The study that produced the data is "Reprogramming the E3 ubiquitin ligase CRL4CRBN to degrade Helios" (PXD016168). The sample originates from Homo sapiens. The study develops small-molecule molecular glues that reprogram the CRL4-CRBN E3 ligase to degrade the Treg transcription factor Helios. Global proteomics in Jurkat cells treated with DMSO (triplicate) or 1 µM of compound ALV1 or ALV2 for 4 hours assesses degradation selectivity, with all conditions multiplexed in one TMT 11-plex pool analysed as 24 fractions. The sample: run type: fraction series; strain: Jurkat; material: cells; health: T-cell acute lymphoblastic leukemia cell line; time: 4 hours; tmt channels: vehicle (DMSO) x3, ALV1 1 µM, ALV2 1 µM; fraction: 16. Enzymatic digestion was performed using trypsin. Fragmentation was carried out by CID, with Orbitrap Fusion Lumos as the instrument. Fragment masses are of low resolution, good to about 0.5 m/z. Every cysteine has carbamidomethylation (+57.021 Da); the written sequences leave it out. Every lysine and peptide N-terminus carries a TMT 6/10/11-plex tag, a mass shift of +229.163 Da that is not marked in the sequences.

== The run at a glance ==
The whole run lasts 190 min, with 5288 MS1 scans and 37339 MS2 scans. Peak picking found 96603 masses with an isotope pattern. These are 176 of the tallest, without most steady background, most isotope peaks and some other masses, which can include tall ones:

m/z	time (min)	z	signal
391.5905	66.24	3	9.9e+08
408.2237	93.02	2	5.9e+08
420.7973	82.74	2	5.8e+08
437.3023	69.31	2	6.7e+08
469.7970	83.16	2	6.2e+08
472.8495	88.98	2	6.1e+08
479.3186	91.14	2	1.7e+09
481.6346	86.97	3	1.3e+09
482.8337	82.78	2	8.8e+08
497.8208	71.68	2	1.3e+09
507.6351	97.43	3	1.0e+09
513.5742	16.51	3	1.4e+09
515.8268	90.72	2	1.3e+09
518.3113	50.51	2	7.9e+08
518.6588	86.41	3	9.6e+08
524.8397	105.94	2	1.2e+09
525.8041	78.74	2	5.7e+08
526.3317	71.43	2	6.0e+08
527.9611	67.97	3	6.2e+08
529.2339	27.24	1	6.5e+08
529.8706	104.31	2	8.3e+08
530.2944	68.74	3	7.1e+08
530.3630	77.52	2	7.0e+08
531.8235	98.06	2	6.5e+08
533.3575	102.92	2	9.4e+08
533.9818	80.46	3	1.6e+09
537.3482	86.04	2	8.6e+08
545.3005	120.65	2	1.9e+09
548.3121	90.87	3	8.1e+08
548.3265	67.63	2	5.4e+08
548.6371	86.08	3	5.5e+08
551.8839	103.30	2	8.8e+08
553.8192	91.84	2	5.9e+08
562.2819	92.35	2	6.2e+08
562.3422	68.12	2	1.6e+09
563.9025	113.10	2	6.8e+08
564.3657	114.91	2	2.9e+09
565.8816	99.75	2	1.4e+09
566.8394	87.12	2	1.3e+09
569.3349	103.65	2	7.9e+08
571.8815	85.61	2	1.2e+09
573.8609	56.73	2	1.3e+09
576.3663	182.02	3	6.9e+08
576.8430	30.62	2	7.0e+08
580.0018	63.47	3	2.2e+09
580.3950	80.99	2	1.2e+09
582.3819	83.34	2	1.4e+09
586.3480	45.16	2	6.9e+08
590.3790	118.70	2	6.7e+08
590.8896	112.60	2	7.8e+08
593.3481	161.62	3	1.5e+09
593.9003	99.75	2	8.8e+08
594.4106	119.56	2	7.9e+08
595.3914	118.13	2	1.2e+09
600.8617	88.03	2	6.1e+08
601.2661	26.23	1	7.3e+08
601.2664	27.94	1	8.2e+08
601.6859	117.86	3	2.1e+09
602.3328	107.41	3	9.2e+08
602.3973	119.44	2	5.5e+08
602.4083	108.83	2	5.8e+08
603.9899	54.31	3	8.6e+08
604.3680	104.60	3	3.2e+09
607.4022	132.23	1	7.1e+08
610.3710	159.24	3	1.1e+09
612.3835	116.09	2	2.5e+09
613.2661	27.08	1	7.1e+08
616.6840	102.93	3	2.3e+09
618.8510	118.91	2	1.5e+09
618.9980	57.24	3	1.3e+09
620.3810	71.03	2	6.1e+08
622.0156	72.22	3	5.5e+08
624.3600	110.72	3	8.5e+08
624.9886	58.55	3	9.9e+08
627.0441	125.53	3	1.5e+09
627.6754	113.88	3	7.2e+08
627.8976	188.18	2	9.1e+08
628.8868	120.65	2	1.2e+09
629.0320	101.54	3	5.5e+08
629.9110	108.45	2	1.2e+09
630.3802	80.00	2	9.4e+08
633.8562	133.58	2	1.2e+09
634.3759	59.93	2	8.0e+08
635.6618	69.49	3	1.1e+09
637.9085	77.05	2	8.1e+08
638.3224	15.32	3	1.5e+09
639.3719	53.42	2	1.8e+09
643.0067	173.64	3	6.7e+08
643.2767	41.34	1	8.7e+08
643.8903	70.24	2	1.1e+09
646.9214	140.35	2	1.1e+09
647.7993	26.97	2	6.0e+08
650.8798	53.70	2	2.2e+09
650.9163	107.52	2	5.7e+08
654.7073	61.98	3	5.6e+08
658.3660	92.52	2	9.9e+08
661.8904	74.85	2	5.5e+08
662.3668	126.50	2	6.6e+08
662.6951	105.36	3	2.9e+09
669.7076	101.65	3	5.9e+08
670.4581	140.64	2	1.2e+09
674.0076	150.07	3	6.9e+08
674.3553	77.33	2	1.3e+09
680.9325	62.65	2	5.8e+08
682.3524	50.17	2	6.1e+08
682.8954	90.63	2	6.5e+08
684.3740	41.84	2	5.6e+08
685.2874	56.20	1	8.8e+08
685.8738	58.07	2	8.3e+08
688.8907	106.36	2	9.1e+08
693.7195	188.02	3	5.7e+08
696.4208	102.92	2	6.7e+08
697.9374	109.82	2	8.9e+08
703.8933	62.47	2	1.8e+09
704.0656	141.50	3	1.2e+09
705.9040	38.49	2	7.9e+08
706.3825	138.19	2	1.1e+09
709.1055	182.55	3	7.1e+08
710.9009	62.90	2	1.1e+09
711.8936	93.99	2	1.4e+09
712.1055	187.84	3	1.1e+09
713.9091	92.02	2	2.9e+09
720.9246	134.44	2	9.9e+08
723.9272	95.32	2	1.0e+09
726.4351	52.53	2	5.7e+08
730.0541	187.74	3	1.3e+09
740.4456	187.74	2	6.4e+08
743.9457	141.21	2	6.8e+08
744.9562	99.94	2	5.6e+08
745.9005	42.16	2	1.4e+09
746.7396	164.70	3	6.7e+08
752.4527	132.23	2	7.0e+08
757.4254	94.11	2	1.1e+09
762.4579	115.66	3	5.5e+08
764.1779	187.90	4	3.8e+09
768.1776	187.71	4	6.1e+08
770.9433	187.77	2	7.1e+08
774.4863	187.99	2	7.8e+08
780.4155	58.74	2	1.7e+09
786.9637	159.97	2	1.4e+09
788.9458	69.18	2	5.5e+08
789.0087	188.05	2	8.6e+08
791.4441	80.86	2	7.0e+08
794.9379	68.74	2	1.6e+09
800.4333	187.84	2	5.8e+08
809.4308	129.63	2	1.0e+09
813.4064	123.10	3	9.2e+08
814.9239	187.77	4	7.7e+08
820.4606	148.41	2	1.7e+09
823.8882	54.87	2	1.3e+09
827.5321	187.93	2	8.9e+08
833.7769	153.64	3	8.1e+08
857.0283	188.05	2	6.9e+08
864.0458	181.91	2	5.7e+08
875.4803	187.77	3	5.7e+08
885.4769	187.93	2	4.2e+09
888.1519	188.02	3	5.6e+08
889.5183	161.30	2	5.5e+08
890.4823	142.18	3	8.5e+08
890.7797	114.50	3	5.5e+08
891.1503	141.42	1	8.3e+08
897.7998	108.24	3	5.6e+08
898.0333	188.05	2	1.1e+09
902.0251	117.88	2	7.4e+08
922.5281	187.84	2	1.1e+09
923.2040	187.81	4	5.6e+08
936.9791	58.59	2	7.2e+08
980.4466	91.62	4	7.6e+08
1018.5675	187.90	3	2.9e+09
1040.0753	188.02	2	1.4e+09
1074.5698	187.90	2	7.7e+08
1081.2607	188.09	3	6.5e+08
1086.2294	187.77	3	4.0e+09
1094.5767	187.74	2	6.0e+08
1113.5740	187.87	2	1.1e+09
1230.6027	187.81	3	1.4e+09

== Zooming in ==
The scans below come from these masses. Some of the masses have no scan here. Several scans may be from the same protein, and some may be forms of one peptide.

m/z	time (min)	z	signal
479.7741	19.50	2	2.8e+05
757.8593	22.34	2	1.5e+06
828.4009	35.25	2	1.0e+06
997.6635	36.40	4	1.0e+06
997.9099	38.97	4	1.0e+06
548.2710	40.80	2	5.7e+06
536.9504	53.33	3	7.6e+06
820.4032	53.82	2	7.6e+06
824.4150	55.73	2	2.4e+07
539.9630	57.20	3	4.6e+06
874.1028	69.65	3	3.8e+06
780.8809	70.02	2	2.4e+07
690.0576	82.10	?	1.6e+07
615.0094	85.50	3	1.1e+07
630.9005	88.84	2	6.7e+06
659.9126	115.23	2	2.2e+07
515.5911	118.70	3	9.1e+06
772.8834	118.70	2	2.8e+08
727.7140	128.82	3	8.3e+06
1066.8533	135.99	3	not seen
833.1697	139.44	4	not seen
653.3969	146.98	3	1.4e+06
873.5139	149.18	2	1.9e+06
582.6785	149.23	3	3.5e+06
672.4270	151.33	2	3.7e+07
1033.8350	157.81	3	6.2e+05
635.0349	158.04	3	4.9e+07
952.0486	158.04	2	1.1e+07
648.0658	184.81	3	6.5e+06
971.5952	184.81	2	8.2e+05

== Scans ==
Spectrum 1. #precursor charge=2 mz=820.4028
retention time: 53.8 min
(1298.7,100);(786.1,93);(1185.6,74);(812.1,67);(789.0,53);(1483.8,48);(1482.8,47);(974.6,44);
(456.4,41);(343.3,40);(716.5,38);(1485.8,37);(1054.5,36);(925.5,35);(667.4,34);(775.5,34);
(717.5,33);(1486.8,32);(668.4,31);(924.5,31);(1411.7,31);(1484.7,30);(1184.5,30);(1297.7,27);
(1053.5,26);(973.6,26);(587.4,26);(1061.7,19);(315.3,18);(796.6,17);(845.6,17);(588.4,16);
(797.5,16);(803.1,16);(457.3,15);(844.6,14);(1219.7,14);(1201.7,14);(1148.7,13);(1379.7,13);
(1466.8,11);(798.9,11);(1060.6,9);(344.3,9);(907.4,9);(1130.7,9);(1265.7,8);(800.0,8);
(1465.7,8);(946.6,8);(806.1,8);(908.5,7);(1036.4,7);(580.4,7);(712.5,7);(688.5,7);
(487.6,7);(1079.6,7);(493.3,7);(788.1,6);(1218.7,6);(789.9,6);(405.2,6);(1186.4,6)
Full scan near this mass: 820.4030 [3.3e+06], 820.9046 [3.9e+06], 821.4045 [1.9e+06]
What it could be:
1) LLMEQESSACSR	99%
Source protein: Peroxisomal membrane protein 11B (PEX11B, O96011)
Fragment assignments: 315.3 -> a1+; 343.3 -> b1+; 405.2 -> y3-NH3+; 456.4 -> b2+; 457.3 -> b2+ M+1; 493.3 -> y4+; 580.4 -> y5+; 587.4 -> b3+; 667.4 -> y6+; 688.5 -> a4+; 716.5 -> b4+; 796.6 -> y7+; 844.6 -> b5+; 907.4 -> y8-NH3+; 924.5 -> y8+; 973.6 -> b6+; 1036.4 -> y9-NH3+; 1053.5 -> y9+; 1060.6 -> b7+; 1130.7 -> b8-NH3+; 1184.5 -> y10+; 1201.7 -> b9-NH3+; 1218.7 -> b9+; 1297.7 -> y11+; 1465.7 -> b11+

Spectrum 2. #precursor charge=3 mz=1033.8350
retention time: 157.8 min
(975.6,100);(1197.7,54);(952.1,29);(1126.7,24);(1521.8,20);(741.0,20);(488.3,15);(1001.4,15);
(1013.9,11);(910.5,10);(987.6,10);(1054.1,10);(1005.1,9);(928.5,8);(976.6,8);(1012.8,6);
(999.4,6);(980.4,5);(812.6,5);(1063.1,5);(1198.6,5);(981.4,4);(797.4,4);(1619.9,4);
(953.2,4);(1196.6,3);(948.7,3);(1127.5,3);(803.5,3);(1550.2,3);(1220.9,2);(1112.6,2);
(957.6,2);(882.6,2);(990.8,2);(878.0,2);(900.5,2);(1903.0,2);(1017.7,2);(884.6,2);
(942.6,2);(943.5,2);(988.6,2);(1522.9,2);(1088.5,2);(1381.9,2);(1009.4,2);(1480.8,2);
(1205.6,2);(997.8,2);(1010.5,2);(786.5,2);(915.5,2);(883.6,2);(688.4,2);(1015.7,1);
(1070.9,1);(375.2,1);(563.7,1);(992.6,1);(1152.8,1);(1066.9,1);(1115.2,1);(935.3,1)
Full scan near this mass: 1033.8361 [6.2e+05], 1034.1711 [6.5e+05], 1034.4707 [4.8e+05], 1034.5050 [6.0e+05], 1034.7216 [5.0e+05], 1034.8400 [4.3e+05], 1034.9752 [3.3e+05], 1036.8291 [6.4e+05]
What it could be:
1) AGSNEDPILAPSGT(ph)PPPTIPPDETFGGR	65%
2) AGSNEDPILAPS(ph)GTPPPTIPPDETFGGR	20%
Same sequence; the site is what is uncertain.
Source protein: Proline-, glutamic acid- and leucine-rich protein 1 (PELP1, Q8IZL8)
Fragment assignments for the leading candidate: 488.3 -> y9++; 688.4 -> b5+; 741.0 -> y14++; 803.5 -> b6+; 882.6 -> b7-H2O+; 883.6 -> b7-H2O+ M+1; 900.5 -> b7+; 952.1 -> y18++; 975.6 -> y9+; 976.6 -> y9+ M+1; 987.6 -> y19++; 1001.4 -> precursor-H3PO4+++; 1013.9 -> b19-H3PO4++; 1054.1 -> b19-H2O++; 1126.7 -> b9+; 1127.5 -> b9+ M+1; 1197.7 -> b10+; 1198.6 -> b10+ M+1; 1521.8 -> b14-H3PO4+; 1522.9 -> b14-H3PO4+ M+1; 1619.9 -> b14+; 1903.0 -> y18+

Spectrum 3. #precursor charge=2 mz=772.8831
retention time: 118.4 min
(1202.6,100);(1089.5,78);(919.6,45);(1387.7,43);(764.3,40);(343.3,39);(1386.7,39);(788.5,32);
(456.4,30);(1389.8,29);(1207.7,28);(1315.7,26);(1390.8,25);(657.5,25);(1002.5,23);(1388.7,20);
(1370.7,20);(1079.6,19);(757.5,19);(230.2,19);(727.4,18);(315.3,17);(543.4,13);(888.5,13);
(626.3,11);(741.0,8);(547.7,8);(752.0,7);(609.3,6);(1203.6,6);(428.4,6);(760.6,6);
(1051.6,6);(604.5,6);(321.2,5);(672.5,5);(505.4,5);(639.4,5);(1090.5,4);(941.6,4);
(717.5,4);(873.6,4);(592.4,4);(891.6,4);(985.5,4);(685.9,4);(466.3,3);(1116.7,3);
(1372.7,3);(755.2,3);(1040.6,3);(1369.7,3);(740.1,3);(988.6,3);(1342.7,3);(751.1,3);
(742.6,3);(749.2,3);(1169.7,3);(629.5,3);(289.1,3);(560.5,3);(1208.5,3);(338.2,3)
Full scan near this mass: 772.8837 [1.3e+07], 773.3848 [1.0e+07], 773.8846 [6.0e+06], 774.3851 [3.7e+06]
What it could be:
1) LLSNMMCQYR	99%
Source protein: Proteasome subunit beta type-8 (PSMB8, P28062)
Fragment assignments: 315.3 -> a1+; 321.2 -> y2-NH3+; 338.2 -> y2+; 343.3 -> b1+; 428.4 -> a2+; 456.4 -> b2+; 466.3 -> y3+; 543.4 -> b3+; 609.3 -> y4-NH3+; 626.3 -> y4+; 629.5 -> a4+; 639.4 -> b4-H2O+; 657.5 -> b4+; 757.5 -> y5+; 760.6 -> a5+; 764.3 -> precursor-H2O++; 788.5 -> b5+; 888.5 -> y6+; 891.6 -> a6+; 919.6 -> b6+; 985.5 -> y7-NH3+; 1002.5 -> y7+; 1051.6 -> a7+; 1079.6 -> b7+; 1089.5 -> y8+; 1090.5 -> y8+ M+1; 1202.6 -> y9+; 1203.6 -> y9+ M+1; 1207.7 -> b8+; 1208.5 -> b8+ M+1; 1342.7 -> a9+; 1370.7 -> b9+

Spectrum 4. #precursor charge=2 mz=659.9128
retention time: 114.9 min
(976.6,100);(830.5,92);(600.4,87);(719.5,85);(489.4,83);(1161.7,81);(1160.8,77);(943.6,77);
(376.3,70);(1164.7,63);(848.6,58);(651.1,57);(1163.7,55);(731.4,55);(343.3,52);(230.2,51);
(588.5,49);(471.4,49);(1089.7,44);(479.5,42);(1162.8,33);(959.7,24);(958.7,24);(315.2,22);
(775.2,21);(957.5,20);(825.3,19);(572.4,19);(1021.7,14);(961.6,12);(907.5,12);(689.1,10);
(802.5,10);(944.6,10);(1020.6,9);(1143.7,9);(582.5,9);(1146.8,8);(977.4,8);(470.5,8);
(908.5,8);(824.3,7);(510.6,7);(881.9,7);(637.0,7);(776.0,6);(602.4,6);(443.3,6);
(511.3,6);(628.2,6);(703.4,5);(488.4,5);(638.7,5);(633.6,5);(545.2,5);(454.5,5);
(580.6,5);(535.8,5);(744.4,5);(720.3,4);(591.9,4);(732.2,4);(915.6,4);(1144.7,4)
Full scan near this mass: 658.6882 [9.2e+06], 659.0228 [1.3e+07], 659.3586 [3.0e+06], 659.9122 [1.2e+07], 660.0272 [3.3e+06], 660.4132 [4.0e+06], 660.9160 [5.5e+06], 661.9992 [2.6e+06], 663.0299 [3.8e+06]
What it could be:
1) LQEMVLK	99%
Source protein: Vacuolar protein sorting-associated protein 37B (VPS37B, Q9H9H4)
Fragment assignments: 315.2 -> a1+; 343.3 -> b1+; 376.3 -> y1+; 443.3 -> a2+; 471.4 -> b2+; 489.4 -> y2+; 572.4 -> a3+; 582.5 -> b3-H2O+; 588.5 -> y3+; 600.4 -> b3+; 651.1 -> precursor-H2O++; 703.4 -> a4+; 719.5 -> y4+; 731.4 -> b4+; 802.5 -> a5+; 830.5 -> b5+; 848.6 -> y5+; 915.6 -> a6+; 943.6 -> b6+; 944.6 -> b6+ M+1; 958.7 -> y6-H2O+; 959.7 -> y6-NH3+; 976.6 -> y6+

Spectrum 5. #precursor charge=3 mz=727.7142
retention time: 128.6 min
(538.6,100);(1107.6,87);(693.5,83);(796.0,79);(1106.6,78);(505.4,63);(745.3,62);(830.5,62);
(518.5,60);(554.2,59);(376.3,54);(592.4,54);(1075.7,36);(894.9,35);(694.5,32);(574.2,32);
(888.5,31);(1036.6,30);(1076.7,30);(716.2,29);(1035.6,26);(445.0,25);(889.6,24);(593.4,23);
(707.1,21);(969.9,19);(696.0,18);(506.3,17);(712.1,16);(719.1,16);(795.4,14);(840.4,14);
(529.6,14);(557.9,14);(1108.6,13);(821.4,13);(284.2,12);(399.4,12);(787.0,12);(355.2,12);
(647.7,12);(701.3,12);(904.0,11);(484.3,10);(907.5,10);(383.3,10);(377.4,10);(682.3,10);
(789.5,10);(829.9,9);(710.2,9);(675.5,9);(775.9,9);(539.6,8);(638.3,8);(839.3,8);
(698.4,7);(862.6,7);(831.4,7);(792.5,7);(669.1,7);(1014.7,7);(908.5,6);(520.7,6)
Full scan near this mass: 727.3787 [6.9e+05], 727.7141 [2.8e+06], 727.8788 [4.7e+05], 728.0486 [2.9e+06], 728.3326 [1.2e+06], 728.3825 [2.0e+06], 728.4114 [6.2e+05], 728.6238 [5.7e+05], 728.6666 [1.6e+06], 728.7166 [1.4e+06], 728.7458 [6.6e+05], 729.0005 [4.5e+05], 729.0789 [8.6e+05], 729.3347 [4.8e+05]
What it could be:
1) LGNN(deam)CVFAPADVTSEK	50%
2) LGN(deam)NCVFAPADVTSEK	45%
Same sequence; the site is what is uncertain.
Source protein: 3-hydroxyacyl-CoA dehydrogenase type-2 (HSD17B10, Q99714)
Fragment assignments for the leading candidate: 376.3 -> y1+; 377.4 -> y1+ M+1; 505.4 -> y2+; 506.3 -> y2+ M+1; 538.6 -> y8++; 554.2 -> b8++; 574.2 -> y9++; 592.4 -> y3+; 593.4 -> y3+ M+1; 647.7 -> y10++; 693.5 -> y4+; 694.5 -> y4+ M+1; 745.3 -> b12++; 789.5 -> b5+; 792.5 -> y5+; 795.4 -> b13++; 839.3 -> b14++; 888.5 -> b6+; 907.5 -> y6+; 908.5 -> y6+ M+1; 1035.6 -> b7+; 1075.7 -> y8+; 1076.7 -> y8+ M+1; 1106.6 -> b8+

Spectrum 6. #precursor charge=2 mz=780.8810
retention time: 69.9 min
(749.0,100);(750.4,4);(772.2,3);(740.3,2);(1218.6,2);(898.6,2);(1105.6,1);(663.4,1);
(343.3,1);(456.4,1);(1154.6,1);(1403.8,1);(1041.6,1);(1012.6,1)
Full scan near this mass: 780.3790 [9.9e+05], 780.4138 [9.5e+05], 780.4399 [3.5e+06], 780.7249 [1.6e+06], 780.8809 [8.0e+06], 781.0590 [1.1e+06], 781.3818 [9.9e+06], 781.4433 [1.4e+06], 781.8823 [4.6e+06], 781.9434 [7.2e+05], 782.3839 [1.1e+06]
What it could be:
1) LLSNM(ox)MCQYR	45%
2) LLSNMM(ox)CQYR	15%
Same sequence; the site is what is uncertain.
Source protein: Proteasome subunit beta type-8 (PSMB8, P28062), if the peptide is right
Fragment assignments for the leading candidate: 343.3 -> b1+; 456.4 -> b2+; 740.3 -> y5-NH3+; 772.2 -> precursor-H2O++; 1218.6 -> y9+

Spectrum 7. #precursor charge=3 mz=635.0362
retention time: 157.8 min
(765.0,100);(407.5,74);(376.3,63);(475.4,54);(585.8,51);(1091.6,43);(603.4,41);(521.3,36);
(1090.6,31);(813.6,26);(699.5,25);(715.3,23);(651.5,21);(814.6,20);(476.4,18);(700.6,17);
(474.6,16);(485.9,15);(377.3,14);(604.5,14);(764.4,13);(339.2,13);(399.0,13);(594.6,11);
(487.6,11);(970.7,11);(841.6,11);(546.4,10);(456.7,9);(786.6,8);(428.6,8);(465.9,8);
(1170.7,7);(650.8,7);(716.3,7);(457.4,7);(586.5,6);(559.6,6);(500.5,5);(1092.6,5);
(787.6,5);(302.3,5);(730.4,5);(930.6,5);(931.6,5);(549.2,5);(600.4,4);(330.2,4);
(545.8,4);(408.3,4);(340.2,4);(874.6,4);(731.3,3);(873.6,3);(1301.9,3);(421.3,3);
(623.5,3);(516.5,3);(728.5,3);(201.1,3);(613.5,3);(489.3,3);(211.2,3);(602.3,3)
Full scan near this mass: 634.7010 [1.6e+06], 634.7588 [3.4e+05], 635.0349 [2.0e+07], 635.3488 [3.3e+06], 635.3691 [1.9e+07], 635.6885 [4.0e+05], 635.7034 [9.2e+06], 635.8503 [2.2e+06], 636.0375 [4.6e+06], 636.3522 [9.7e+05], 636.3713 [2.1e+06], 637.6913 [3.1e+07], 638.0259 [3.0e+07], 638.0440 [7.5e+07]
What it could be:
1) AWLVSSGCPLQVK	99%
Source protein: SURP and G-patch domain-containing protein 2 (SUGP2, Q8IX01)
Fragment assignments: 302.3 -> y3++; 376.3 -> y1+; 377.3 -> y1+ M+1; 407.5 -> y5++; 465.9 -> b7++; 475.4 -> y2+; 476.4 -> y2+ M+1; 487.6 -> y6++; 545.8 -> b8++; 559.6 -> y8++; 586.5 -> y3-NH3+; 594.6 -> b9++; 600.4 -> b3+; 603.4 -> y3+; 604.5 -> y3+ M+1; 650.8 -> b10++; 699.5 -> b4+; 715.3 -> b11++; 764.4 -> b12++; 786.6 -> b5+; 787.6 -> b5+ M+1; 813.6 -> y5+; 873.6 -> b6+; 930.6 -> b7+; 1090.6 -> b8+

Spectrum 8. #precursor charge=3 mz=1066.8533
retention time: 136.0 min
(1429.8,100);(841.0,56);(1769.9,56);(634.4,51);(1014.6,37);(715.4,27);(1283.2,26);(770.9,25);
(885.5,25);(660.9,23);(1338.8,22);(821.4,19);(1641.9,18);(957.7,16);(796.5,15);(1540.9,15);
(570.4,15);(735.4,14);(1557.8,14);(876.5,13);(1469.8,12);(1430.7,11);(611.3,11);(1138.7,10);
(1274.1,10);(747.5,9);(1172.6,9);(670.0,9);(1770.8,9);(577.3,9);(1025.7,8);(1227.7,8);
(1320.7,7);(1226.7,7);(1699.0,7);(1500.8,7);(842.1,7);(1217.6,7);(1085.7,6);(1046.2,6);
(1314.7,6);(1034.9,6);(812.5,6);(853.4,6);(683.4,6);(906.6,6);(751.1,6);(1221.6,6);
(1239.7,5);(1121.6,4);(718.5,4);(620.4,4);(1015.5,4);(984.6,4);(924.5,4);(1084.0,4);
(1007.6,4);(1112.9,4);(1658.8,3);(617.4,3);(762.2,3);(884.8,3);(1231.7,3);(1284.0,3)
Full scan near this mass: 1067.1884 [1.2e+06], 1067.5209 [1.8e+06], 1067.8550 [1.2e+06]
What it could be:
1) QTSATSTTMTVMATGAPCSAGPLLGPSM(ox)AR	99%
Source protein: Host cell factor 1 (HCFC1, P51610)
Fragment assignments: 577.3 -> y5+; 634.4 -> y6+; 670.0 -> b11++; 715.4 -> y14++; 718.5 -> b5+; 735.4 -> b12++; 747.5 -> y7+; 751.1 -> y15++; 841.0 -> b15-H2O++; 876.5 -> b16-H2O++; 885.5 -> b16++; 906.6 -> b7+; 957.7 -> y9+; 1007.6 -> b8+; 1014.6 -> y10+; 1015.5 -> y10+ M+1; 1085.7 -> y11+; 1138.7 -> b9+; 1172.6 -> y12+; 1221.6 -> b10-H2O+; 1226.7 -> b23++; 1239.7 -> b10+; 1314.7 -> y13-H2O+; 1320.7 -> b11-H2O+; 1338.8 -> b11+; 1429.8 -> y14+; 1430.7 -> y14+ M+1; 1469.8 -> b12+; 1500.8 -> y15+; 1540.9 -> b13+; 1557.8 -> y16+; 1641.9 -> b14+; 1658.8 -> y17+; 1699.0 -> b15+; 1769.9 -> b16+; 1770.8 -> b16+ M+1

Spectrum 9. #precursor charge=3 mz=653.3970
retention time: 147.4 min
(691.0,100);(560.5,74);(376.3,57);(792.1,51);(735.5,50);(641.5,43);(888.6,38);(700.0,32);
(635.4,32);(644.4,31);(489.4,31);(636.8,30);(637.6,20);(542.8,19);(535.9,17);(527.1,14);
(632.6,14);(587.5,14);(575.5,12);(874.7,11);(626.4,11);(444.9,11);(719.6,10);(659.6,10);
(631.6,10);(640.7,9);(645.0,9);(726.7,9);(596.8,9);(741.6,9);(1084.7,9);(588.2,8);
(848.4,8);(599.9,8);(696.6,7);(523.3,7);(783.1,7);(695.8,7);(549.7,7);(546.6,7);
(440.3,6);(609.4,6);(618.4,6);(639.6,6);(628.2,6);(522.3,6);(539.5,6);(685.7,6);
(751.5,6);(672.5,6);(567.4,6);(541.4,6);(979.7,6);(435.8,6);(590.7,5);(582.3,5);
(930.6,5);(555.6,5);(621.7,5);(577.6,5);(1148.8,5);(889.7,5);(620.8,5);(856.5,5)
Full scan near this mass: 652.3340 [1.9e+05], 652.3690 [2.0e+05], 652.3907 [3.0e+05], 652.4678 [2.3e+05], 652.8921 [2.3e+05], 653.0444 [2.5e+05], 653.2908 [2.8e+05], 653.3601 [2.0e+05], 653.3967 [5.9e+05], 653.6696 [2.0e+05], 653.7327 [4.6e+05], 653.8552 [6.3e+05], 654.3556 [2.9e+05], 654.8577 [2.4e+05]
What it could be:
1) VPTTLM(ox)PVNTVALK	99%
Source protein: Mitochondrial antiviral-signaling protein (MAVS, Q7Z434)
Fragment assignments: 376.3 -> y1+; 444.9 -> b6++; 489.4 -> y2+; 527.1 -> y8-H2O++; 535.9 -> y8++; 542.8 -> b8++; 560.5 -> y3+; 599.9 -> b9++; 609.4 -> y9++; 641.5 -> y4-H2O+ or b10-H2O++; 659.6 -> y4+; 691.0 -> b11-H2O++; 700.0 -> b11++; 726.7 -> b12-H2O++; 735.5 -> b12++; 741.6 -> b5+; 783.1 -> b13-H2O++; 792.1 -> b13++; 856.5 -> y6-H2O+; 874.7 -> y6+; 888.6 -> b6+; 889.7 -> b6+ M+1; 1084.7 -> b8+

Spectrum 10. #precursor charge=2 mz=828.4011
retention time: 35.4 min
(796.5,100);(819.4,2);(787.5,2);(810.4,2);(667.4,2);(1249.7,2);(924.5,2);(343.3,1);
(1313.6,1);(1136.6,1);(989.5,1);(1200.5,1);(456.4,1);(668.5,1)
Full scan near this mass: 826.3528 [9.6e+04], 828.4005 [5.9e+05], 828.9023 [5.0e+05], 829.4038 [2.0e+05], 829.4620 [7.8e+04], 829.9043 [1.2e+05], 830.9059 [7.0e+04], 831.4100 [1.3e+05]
Compared with scan 1, the neutral mass is about 16.00 Da heavier. Recurring here: scan 1's b1+, b2+, y6+, y7+ and y8+. Moved by the same mass: that scan's b6+ to 989.5, y10+ to 1200.5, y11+ to 1313.6.
What it could be:
1) LLM(ox)EQESSACSR	90%
Source protein: Peroxisomal membrane protein 11B (PEX11B, O96011)
Fragment assignments: 343.3 -> b1+; 456.4 -> b2+; 667.4 -> y6+; 668.5 -> y6+ M+1; 796.5 -> y7+; 819.4 -> precursor-H2O++; 924.5 -> y8+; 989.5 -> b6+; 1200.5 -> y10+; 1313.6 -> y11+

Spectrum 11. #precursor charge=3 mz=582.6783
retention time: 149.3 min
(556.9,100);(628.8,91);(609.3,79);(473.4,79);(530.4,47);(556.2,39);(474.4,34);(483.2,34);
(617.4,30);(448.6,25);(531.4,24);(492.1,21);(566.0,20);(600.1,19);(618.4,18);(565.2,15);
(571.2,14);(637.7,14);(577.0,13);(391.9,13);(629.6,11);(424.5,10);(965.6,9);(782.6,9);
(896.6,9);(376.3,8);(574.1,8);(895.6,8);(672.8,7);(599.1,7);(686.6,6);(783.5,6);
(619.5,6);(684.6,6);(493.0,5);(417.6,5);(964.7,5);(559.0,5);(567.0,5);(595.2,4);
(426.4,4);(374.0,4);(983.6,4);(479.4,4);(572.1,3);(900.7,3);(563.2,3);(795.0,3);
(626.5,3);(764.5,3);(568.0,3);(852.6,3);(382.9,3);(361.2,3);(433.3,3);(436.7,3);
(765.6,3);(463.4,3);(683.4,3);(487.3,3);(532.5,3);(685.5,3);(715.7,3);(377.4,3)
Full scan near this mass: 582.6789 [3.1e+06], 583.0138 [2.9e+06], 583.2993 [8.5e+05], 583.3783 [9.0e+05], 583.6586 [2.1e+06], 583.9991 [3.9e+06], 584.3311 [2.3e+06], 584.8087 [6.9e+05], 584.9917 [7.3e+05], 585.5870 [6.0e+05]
What it could be:
1) EPNLVISFSGPK	99%
Source protein: Autophagy-related protein 2 homolog B (ATG2B, Q96BY7)
Fragment assignments: 376.3 -> y1+; 377.4 -> y1+ M+1; 391.9 -> b5++; 426.4 -> y6++; 448.6 -> b6++; 473.4 -> y2+; 474.4 -> y2+ M+1; 483.2 -> y7++; 492.1 -> b7++; 530.4 -> y3+; 556.2 -> b8-H2O++; 565.2 -> b8++; 577.0 -> precursor-H2O+++; 600.1 -> b9-H2O++; 609.3 -> b9++; 617.4 -> y4+; 637.7 -> b10++; 683.4 -> b4+; 782.6 -> b5+; 895.6 -> b6+

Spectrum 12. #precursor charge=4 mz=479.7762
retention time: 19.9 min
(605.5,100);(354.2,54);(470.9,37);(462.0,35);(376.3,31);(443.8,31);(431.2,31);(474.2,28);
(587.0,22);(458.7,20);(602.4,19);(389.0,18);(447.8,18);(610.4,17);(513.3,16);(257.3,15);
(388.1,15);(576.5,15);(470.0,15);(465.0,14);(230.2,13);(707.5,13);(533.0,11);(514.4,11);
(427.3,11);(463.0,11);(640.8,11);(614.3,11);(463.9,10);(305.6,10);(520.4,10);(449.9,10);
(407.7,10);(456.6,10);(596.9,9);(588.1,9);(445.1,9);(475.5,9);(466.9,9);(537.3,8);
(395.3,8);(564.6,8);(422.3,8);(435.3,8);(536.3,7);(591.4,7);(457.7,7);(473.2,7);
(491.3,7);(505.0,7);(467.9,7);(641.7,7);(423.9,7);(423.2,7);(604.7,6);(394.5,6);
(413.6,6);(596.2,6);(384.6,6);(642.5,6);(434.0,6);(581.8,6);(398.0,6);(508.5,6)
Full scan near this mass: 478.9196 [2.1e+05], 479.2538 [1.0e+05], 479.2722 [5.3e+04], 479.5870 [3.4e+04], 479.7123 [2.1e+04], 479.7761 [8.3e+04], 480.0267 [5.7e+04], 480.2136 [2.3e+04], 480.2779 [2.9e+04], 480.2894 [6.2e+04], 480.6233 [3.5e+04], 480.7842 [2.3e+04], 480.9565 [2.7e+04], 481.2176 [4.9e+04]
What it could be:
1) EDQYSKPPHK	98%
Source protein: Fibronectin type III domain-containing protein 3B (FNDC3B, Q53EP0)
Fragment assignments: 257.3 -> y2++; 354.2 -> y4++; 376.3 -> y1+; 513.3 -> y2+; 533.0 -> y5++; 576.5 -> y6++; 602.4 -> b3+; 605.5 -> b6++; 610.4 -> y3+; 707.5 -> y4+

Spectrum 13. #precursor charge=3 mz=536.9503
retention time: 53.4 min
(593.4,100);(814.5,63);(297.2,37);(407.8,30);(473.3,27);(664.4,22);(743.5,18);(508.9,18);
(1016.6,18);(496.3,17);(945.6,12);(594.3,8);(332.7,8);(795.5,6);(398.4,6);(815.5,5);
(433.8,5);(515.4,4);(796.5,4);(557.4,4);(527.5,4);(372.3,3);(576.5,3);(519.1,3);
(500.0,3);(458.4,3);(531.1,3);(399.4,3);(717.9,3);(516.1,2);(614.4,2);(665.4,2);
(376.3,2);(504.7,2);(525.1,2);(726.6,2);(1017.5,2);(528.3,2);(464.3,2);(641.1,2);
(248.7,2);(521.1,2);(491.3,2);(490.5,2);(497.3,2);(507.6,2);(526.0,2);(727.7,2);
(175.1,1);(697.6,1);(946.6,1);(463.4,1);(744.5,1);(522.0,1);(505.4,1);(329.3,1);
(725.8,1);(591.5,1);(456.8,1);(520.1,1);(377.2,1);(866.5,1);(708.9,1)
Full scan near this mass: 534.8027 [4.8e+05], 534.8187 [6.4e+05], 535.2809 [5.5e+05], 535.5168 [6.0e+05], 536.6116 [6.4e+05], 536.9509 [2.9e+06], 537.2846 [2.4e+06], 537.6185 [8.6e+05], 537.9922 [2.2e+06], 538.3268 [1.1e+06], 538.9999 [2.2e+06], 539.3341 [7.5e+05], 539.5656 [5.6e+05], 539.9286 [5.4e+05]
What it could be:
1) LDVGEAMAPPSHR	99%
Source protein: Proline-, glutamic acid- and leucine-rich protein 1 (PELP1, Q8IZL8)
Fragment assignments: 297.2 -> y5++; 398.4 -> y7++; 407.8 -> b6++; 433.8 -> y8++; 458.4 -> b2+; 473.3 -> b7++; 496.3 -> y4+; 497.3 -> y4+ M+1; 508.9 -> b8++; 531.1 -> precursor-H2O+++; 593.4 -> y5+; 594.3 -> y5+ M+1; 614.4 -> b4+; 664.4 -> y6+; 665.4 -> y6+ M+1; 717.9 -> b12++; 743.5 -> b5+; 744.5 -> b5+ M+1; 795.5 -> y7+; 814.5 -> b6+; 815.5 -> b6+ M+1; 945.6 -> b7+; 946.6 -> b7+ M+1; 1016.6 -> b8+; 1017.5 -> b8+ M+1

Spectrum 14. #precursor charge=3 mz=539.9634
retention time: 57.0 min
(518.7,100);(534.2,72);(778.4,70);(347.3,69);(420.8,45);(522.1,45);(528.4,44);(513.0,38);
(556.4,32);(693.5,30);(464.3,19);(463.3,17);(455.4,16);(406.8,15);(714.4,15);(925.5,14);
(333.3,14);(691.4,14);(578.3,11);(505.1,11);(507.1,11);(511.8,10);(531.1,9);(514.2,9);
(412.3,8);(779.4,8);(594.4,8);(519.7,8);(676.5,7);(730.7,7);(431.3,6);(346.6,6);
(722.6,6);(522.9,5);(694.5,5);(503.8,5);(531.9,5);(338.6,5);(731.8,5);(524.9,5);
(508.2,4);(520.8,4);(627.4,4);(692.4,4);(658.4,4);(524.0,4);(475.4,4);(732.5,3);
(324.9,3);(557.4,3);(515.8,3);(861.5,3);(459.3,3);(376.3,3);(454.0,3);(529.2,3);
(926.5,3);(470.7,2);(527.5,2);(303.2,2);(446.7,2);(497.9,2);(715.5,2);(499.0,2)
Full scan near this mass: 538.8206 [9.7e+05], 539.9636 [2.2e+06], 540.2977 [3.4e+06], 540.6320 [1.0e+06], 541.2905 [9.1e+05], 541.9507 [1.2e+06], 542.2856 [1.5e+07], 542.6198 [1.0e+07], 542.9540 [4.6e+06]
What it could be:
1) VLNHFSIM(ox)QQR	99%
Source protein: General transcription factor IIF subunit 1 (GTF2F1, P35269)
Fragment assignments: 303.2 -> y2+; 347.3 -> b4++; 420.8 -> b5++; 431.3 -> y3+; 455.4 -> b6-H2O++; 463.3 -> y7++; 464.3 -> b6++; 511.8 -> b7-H2O++; 528.4 -> a3+; 534.2 -> precursor-H2O+++; 556.4 -> b3+; 557.4 -> b3+ M+1; 578.3 -> y4+; 594.4 -> b8++; 658.4 -> b9++; 691.4 -> y5+; 692.4 -> y5+ M+1; 693.5 -> b4+; 694.5 -> b4+ M+1; 778.4 -> y6+; 779.4 -> y6+ M+1; 925.5 -> y7+; 926.5 -> y7+ M+1

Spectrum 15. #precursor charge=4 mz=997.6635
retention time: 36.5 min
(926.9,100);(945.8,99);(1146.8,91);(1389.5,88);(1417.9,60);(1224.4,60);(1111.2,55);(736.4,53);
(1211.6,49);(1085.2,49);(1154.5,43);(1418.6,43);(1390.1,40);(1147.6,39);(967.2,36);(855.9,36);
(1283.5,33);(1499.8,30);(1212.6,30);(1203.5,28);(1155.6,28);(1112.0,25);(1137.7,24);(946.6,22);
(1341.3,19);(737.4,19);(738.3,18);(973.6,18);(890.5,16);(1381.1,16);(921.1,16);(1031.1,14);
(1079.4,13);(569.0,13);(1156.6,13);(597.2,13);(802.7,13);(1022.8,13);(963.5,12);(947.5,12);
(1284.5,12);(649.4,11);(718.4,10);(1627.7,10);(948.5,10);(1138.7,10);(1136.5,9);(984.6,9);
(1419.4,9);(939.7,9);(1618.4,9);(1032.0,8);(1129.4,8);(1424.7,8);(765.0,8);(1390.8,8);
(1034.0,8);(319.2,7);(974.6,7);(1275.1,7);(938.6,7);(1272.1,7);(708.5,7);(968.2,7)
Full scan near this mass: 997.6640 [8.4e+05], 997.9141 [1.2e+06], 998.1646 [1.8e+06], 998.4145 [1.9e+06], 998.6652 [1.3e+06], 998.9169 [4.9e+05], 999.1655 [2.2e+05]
What it could be:
1) VCCSPGTYGPDCLACQGGSQRPCSGNGHCSGDGSR	90%
Source protein: Protein disulfide isomerase CRELD2 (CRELD2, Q6UXH1)
Fragment assignments: 319.2 -> y3+; 649.4 -> b3+; 708.5 -> a4+; 718.4 -> b4-H2O+; 736.4 -> b4+; 737.4 -> b4+ M+1; 765.0 -> y22+++; 802.7 -> y23+++ or y15++; 855.9 -> y24+++; 890.5 -> b6+; 938.6 -> y18++; 945.8 -> y27+++; 963.5 -> a7+; 967.2 -> y19++; 973.6 -> b7-H2O+; 974.6 -> b7-H2O+ M+1; 1031.1 -> y20++; 1085.2 -> y31+++ or b18++; 1111.2 -> y21++; 1129.4 -> b19++; 1136.5 -> b8-H2O+; 1137.7 -> b29+++ or y22-H2O++; 1146.8 -> y22++; 1154.5 -> b8+; 1155.6 -> b8+ M+1; 1211.6 -> b9+; 1212.6 -> b9+ M+1; 1272.1 -> b34+++; 1283.5 -> y24++; 1389.5 -> y26++; 1390.8 -> b23-H2O++; 1417.9 -> y27++

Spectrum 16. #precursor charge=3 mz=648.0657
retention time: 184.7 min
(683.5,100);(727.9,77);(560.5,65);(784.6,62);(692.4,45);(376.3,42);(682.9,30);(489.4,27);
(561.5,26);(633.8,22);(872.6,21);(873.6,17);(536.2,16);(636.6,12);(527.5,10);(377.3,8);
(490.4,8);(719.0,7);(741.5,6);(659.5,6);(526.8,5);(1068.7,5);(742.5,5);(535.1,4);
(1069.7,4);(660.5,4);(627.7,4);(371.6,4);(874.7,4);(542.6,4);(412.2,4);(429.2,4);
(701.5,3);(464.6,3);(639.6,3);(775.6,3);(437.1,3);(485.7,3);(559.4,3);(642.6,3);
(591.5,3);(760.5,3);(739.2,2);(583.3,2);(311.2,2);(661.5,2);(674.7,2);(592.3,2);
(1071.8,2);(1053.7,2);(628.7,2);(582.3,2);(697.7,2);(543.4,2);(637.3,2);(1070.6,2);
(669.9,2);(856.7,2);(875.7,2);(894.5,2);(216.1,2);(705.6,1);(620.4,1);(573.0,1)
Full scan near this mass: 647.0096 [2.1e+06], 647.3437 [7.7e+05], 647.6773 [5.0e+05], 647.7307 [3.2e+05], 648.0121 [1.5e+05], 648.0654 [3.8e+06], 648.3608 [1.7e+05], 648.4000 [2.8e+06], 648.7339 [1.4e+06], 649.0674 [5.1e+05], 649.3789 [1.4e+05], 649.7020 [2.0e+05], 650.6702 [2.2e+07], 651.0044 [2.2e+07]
Compared with scan 9, the neutral mass is about 15.99 Da lighter. Shared peaks include scan 9's b5+, y1+, y2+, y3+, y4+ and y8++. Shifted by that mass, divided by the ion's charge: that scan's b6+ to 872.6, b8+ to 1068.7, b8++ to 535.1, b11++ to 692.4, b12++ to 727.9.
What it could be:
1) VPTTLMPVNTVALK	99%
Source protein: Mitochondrial antiviral-signaling protein (MAVS, Q7Z434)
Fragment assignments: 376.3 -> y1+; 377.3 -> y1+ M+1; 489.4 -> y2+; 490.4 -> y2+ M+1; 527.5 -> b3+; 535.1 -> b8++; 536.2 -> y8++; 560.5 -> y3+; 561.5 -> y3+ M+1; 633.8 -> b10-H2O++; 659.5 -> y4+; 682.9 -> b11-H2O++; 692.4 -> b11++; 727.9 -> b12++; 741.5 -> b5+; 760.5 -> y5+; 872.6 -> b6+; 1053.7 -> y8-NH3+; 1068.7 -> b8+

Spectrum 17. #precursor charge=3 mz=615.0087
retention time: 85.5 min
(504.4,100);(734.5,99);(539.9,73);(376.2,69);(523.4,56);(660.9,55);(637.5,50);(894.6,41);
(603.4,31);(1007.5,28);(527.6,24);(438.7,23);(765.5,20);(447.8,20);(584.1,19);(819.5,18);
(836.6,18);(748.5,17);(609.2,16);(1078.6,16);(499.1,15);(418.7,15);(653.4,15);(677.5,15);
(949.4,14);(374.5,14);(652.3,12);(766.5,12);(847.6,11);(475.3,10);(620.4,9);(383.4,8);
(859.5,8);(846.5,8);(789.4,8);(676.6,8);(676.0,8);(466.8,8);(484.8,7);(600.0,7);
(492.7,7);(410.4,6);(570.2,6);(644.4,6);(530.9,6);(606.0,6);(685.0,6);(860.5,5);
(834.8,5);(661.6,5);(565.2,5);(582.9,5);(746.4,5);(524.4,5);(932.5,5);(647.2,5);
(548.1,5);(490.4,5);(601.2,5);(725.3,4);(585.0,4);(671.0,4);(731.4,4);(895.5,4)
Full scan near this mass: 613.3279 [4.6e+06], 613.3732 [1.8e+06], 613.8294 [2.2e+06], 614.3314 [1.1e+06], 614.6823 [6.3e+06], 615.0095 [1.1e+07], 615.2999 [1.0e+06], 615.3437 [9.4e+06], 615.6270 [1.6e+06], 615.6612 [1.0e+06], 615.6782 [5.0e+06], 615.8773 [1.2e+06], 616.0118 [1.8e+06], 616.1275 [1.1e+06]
What it could be:
1) SQAQSYIAQNFK	99%
Source protein: Kelch repeat and BTB domain-containing protein 6 (KBTBD6, Q86V97)
Fragment assignments: 376.2 -> y1+; 383.4 -> y4++; 447.8 -> b6++; 475.3 -> y6++; 504.4 -> b7++; 523.4 -> y2+; 524.4 -> y2+ M+1; 530.9 -> b8-H2O++; 539.9 -> b8++; 609.2 -> precursor-H2O+++; 620.4 -> y3-NH3+; 637.5 -> y3+; 644.4 -> b4+; 660.9 -> b10++; 731.4 -> b5+; 734.5 -> b11++; 748.5 -> y4-NH3+; 765.5 -> y4+; 766.5 -> y4+ M+1; 819.5 -> y5-NH3+; 836.6 -> y5+; 894.6 -> b6+; 895.5 -> b6+ M+1; 1007.5 -> b7+; 1078.6 -> b8+

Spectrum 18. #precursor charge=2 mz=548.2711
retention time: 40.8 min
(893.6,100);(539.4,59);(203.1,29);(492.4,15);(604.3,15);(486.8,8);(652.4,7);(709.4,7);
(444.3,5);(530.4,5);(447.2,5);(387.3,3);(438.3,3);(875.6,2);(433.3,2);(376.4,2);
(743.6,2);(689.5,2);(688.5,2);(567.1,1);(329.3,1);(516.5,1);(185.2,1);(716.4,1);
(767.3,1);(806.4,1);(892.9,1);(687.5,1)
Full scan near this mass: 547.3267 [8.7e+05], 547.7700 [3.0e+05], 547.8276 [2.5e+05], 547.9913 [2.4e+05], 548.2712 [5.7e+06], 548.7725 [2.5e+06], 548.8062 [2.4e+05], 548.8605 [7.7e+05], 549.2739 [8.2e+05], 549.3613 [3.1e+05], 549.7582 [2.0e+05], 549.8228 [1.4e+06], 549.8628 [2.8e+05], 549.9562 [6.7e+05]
What it could be:
1) VYCGPSPS	99%
Source protein: Host cell factor 1 (HCFC1, P51610)
Fragment assignments: 203.1 -> y2+; 329.3 -> b1+; 387.3 -> y4+; 444.3 -> y5+; 492.4 -> b2+; 539.4 -> precursor-H2O++; 604.3 -> y6+; 652.4 -> b3+; 709.4 -> b4+; 806.4 -> b5+; 875.6 -> b6-H2O+; 893.6 -> b6+

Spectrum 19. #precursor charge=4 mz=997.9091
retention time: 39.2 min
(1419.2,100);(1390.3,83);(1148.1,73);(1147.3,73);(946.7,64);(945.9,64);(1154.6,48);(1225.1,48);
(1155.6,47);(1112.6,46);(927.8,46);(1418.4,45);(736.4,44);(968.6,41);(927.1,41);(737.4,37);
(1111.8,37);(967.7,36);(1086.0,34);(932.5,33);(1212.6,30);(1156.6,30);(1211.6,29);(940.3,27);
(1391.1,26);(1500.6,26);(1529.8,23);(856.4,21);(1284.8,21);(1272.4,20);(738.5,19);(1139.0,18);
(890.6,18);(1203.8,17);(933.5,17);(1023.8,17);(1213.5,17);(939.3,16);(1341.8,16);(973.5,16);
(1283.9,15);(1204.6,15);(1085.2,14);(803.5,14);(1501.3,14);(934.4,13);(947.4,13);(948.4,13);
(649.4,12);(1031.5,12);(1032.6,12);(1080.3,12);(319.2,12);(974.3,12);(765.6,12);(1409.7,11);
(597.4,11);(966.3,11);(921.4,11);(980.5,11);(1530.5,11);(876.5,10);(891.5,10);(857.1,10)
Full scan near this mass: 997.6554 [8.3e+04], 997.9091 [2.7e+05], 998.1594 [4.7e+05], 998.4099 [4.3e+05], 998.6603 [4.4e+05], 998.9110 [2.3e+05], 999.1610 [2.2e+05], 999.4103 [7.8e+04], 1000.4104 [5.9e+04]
Against scan 15, this peptide measures about 0.98 Da heavier. The peaks in common include scan 15's b34+++, y3+, y19++, y20++, y24++, y24+++, y27++ and y27+++.
What it could be:
1) VCCSPGTYGPDCLACQGGSQRPCSGN(deam)GHCSGDGSR	80%
2) VCCSPGTYGPDCLACQGGSQ(deam)RPCSGNGHCSGDGSR	5%
Same sequence; the site is what is uncertain.
Source protein: Protein disulfide isomerase CRELD2 (CRELD2, Q6UXH1)
Fragment assignments for the leading candidate: 319.2 -> y3+; 649.4 -> b3+; 736.4 -> b4+; 856.4 -> y24+++; 890.6 -> b6+; 891.5 -> b6+ M+1; 927.1 -> y26+++; 932.5 -> y9+; 933.5 -> y9+ M+1; 939.3 -> y18++; 945.9 -> y27+++; 967.7 -> y19++; 973.5 -> b7-H2O+; 974.3 -> b7-H2O+ M+1; 1031.5 -> y20++; 1111.8 -> y21++; 1147.3 -> y22++; 1154.6 -> b8+; 1203.8 -> y23++; 1211.6 -> b9+; 1272.4 -> b34+++; 1283.9 -> y24++; 1418.4 -> y27++

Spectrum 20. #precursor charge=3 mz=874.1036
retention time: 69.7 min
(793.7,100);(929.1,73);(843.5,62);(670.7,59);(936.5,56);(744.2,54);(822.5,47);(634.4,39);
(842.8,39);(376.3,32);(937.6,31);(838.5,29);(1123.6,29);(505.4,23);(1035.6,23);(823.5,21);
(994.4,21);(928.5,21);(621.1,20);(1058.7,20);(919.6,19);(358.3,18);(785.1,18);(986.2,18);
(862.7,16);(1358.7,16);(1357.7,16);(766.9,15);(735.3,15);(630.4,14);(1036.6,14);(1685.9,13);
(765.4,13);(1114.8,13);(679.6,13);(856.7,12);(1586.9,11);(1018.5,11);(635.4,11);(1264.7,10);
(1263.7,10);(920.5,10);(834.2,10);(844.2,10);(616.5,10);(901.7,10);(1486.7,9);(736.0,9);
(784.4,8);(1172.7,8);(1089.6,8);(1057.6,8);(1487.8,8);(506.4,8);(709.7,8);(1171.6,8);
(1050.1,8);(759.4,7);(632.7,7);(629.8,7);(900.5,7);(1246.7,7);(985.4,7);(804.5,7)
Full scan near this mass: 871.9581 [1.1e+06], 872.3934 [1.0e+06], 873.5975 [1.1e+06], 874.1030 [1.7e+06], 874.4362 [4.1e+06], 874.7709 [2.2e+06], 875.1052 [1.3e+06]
What it could be:
1) QPSQNDSANSVEVVNGMEEK	99%
Source protein: Autophagy-related protein 2 homolog B (ATG2B, Q96BY7)
Fragment assignments: 358.3 -> b1+; 376.3 -> y1+; 505.4 -> y2+; 506.4 -> y2+ M+1; 616.5 -> y3-H2O+; 621.1 -> b10-H2O++; 629.8 -> b10++; 632.7 -> y9++; 634.4 -> y3+; 635.4 -> y3+ M+1; 670.7 -> b11-H2O++; 679.6 -> b11++; 744.2 -> b12++; 765.4 -> y4+; 784.4 -> b5+ or b13-H2O++; 793.7 -> b13++; 804.5 -> y5-H2O+; 822.5 -> y5+; 823.5 -> y5+ M+1; 834.2 -> b14-H2O++; 842.8 -> b14++; 928.5 -> b16++; 936.5 -> y6+; 937.6 -> y6+ M+1; 994.4 -> b17++; 1018.5 -> y7-NH3+; 1035.6 -> y7+; 1036.6 -> y7+ M+1; 1057.6 -> b8+; 1058.7 -> b18++; 1171.6 -> b9+; 1246.7 -> y9-NH3+; 1263.7 -> y9+; 1264.7 -> y9+ M+1; 1357.7 -> b11+; 1358.7 -> b11+ M+1; 1486.7 -> b12+; 1487.8 -> b12+ M+1

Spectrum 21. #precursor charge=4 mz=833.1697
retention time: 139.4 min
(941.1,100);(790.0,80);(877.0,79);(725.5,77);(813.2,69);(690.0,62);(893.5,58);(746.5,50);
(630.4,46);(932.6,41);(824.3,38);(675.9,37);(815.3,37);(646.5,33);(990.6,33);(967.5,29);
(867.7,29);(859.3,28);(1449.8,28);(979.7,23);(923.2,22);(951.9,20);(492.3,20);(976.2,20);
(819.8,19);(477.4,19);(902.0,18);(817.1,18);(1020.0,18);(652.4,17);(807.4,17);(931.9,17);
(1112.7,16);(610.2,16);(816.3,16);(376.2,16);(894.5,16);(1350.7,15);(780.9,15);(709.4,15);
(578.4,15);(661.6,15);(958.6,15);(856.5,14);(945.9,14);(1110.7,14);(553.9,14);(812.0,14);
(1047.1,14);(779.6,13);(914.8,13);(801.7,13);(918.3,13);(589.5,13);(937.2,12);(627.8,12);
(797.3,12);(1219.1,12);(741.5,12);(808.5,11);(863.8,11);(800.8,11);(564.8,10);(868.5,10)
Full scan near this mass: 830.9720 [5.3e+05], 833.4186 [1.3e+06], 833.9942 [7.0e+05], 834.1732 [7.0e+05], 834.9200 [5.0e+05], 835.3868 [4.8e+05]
Compared with scan 18, the neutral mass is about 2234.12 Da heavier. Shared peaks include that scan's b2+, b3+, b4+ and b6+.
What it could be:
1) VYCGPSPSCLVQSSSLSNAHIDYTTK	99%
Source protein: Host cell factor 1 (HCFC1, P51610)
Fragment assignments: 376.2 -> y1+; 477.4 -> y2+; 492.3 -> b2+; 553.9 -> y7++; 578.4 -> y3+; 589.5 -> y8++; 627.8 -> y15+++; 646.5 -> y9++; 652.4 -> b3+; 675.9 -> b10++; 690.0 -> y10++; 709.4 -> b4+; 725.5 -> b11++; 741.5 -> y4+; 746.5 -> y11++; 790.0 -> y12++; 813.2 -> y20+++; 856.5 -> y5+; 893.5 -> b6+; 894.5 -> b6+ M+1; 941.1 -> y15++; 967.5 -> b16-H2O++; 990.6 -> b7+ or y16++; 1020.0 -> b17++; 1047.1 -> y17++; 1112.7 -> b19++; 1219.1 -> y20++; 1350.7 -> b10+; 1449.8 -> b11+

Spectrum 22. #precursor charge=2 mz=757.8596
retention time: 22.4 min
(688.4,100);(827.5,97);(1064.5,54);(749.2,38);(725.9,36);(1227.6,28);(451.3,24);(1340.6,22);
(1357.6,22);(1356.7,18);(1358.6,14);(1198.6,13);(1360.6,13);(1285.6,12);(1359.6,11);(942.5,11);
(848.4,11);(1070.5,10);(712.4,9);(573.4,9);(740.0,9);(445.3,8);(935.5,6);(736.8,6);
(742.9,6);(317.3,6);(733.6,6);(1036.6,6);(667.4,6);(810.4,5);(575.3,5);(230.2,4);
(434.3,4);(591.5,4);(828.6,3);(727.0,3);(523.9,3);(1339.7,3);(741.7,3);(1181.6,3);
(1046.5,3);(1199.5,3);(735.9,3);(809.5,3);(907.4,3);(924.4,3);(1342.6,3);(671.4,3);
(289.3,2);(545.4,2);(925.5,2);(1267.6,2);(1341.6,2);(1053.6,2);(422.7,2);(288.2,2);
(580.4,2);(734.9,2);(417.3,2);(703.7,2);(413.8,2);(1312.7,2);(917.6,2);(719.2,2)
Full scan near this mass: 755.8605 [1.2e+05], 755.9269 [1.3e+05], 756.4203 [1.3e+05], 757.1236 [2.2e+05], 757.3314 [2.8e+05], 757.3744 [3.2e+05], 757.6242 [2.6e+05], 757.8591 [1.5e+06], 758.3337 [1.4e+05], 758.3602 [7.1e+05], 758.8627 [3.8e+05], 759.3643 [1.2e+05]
What it could be:
1) SQQDCSEYLR	99%
Source protein: Ubiquitin carboxyl-terminal hydrolase 38 (USP38, Q8NB14)
Fragment assignments: 288.2 -> y2+; 289.3 -> a1+; 317.3 -> b1+; 417.3 -> a2+; 434.3 -> y3-NH3+; 445.3 -> b2+; 451.3 -> y3+; 545.4 -> a3+; 573.4 -> b3+; 580.4 -> y4+; 667.4 -> y5+; 671.4 -> b4-NH3+; 688.4 -> b4+; 749.2 -> precursor-H2O++; 809.5 -> y6-H2O+; 810.4 -> y6-NH3+; 827.5 -> y6+; 828.6 -> y6+ M+1; 848.4 -> b5+; 907.4 -> a6+; 917.6 -> b6-H2O+; 924.4 -> y7-H2O+; 935.5 -> b6+; 942.5 -> y7+; 1036.6 -> a7+; 1046.5 -> b7-H2O+; 1053.6 -> y8-NH3+; 1064.5 -> b7+; 1070.5 -> y8+; 1181.6 -> y9-NH3+; 1198.6 -> y9+; 1199.5 -> y9+ M+1; 1227.6 -> b8+; 1312.7 -> a9+; 1340.6 -> b9+; 1341.6 -> b9+ M+1

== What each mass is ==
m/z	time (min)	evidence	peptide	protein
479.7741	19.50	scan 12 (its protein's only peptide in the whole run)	EDQYSKPPHK	FNDC3B (rests on one peptide)
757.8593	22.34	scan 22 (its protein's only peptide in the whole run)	SQQDCSEYLR	USP38 (rests on one peptide)
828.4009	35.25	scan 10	LLM(ox)EQESSACSR	PEX11B
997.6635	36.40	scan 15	VCCSPGTYGPDCLACQGGSQRPCSGNGHCSGDGSR	CRELD2
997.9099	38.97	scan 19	VCCSPGTYGPDCLACQGGSQRPCSGN(deam)GHCSGDGSR (site uncertain)	CRELD2
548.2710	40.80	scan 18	VYCGPSPS	HCFC1
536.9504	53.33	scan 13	LDVGEAMAPPSHR	PELP1
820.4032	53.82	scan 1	LLMEQESSACSR	PEX11B
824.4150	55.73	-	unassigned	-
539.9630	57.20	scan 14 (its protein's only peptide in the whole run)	VLNHFSIM(ox)QQR	GTF2F1 (rests on one peptide)
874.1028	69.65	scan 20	QPSQNDSANSVEVVNGMEEK	ATG2B
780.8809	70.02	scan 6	LLSNM(ox)MCQYR (only a guess)	PSMB8, if the peptide is right
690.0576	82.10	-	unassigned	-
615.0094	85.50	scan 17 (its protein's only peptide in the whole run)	SQAQSYIAQNFK	KBTBD6 (rests on one peptide)
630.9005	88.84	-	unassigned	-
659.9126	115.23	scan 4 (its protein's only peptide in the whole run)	LQEMVLK	VPS37B (rests on one peptide)
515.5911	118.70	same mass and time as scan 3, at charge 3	LLSNMMCQYR	PSMB8
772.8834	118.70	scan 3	LLSNMMCQYR	PSMB8
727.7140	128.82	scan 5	LGNN(deam)CVFAPADVTSEK (site uncertain)	HSD17B10
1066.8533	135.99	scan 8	QTSATSTTMTVMATGAPCSAGPLLGPSM(ox)AR	HCFC1
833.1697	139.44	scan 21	VYCGPSPSCLVQSSSLSNAHIDYTTK	HCFC1
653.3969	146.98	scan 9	VPTTLM(ox)PVNTVALK	MAVS
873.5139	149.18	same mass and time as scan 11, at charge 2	EPNLVISFSGPK	ATG2B
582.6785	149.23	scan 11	EPNLVISFSGPK	ATG2B
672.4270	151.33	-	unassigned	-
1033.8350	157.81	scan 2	AGSNEDPILAPSGT(ph)PPPTIPPDETFGGR (site uncertain)	PELP1
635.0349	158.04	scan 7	AWLVSSGCPLQVK	SUGP2
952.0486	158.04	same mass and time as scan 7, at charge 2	AWLVSSGCPLQVK	SUGP2
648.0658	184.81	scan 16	VPTTLMPVNTVALK	MAVS
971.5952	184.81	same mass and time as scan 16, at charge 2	VPTTLMPVNTVALK	MAVS

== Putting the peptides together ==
- Scans 2 and 13: 2 peptides of Proline-, glutamic acid- and leucine-rich protein 1 (PELP1, Q8IZL8). These scans cover residues 499-511 and 732-759 of its 1130 residues.
- Scans 8, 18 and 21: 3 peptides of Host cell factor 1 (HCFC1, P51610). These scans cover residues 1170-1199 and 1951-1976 of its 2035 residues.
- Scans 11 and 20: 2 peptides of Autophagy-related protein 2 homolog B (ATG2B, Q96BY7). These scans cover residues 1761-1792 of its 2078 residues.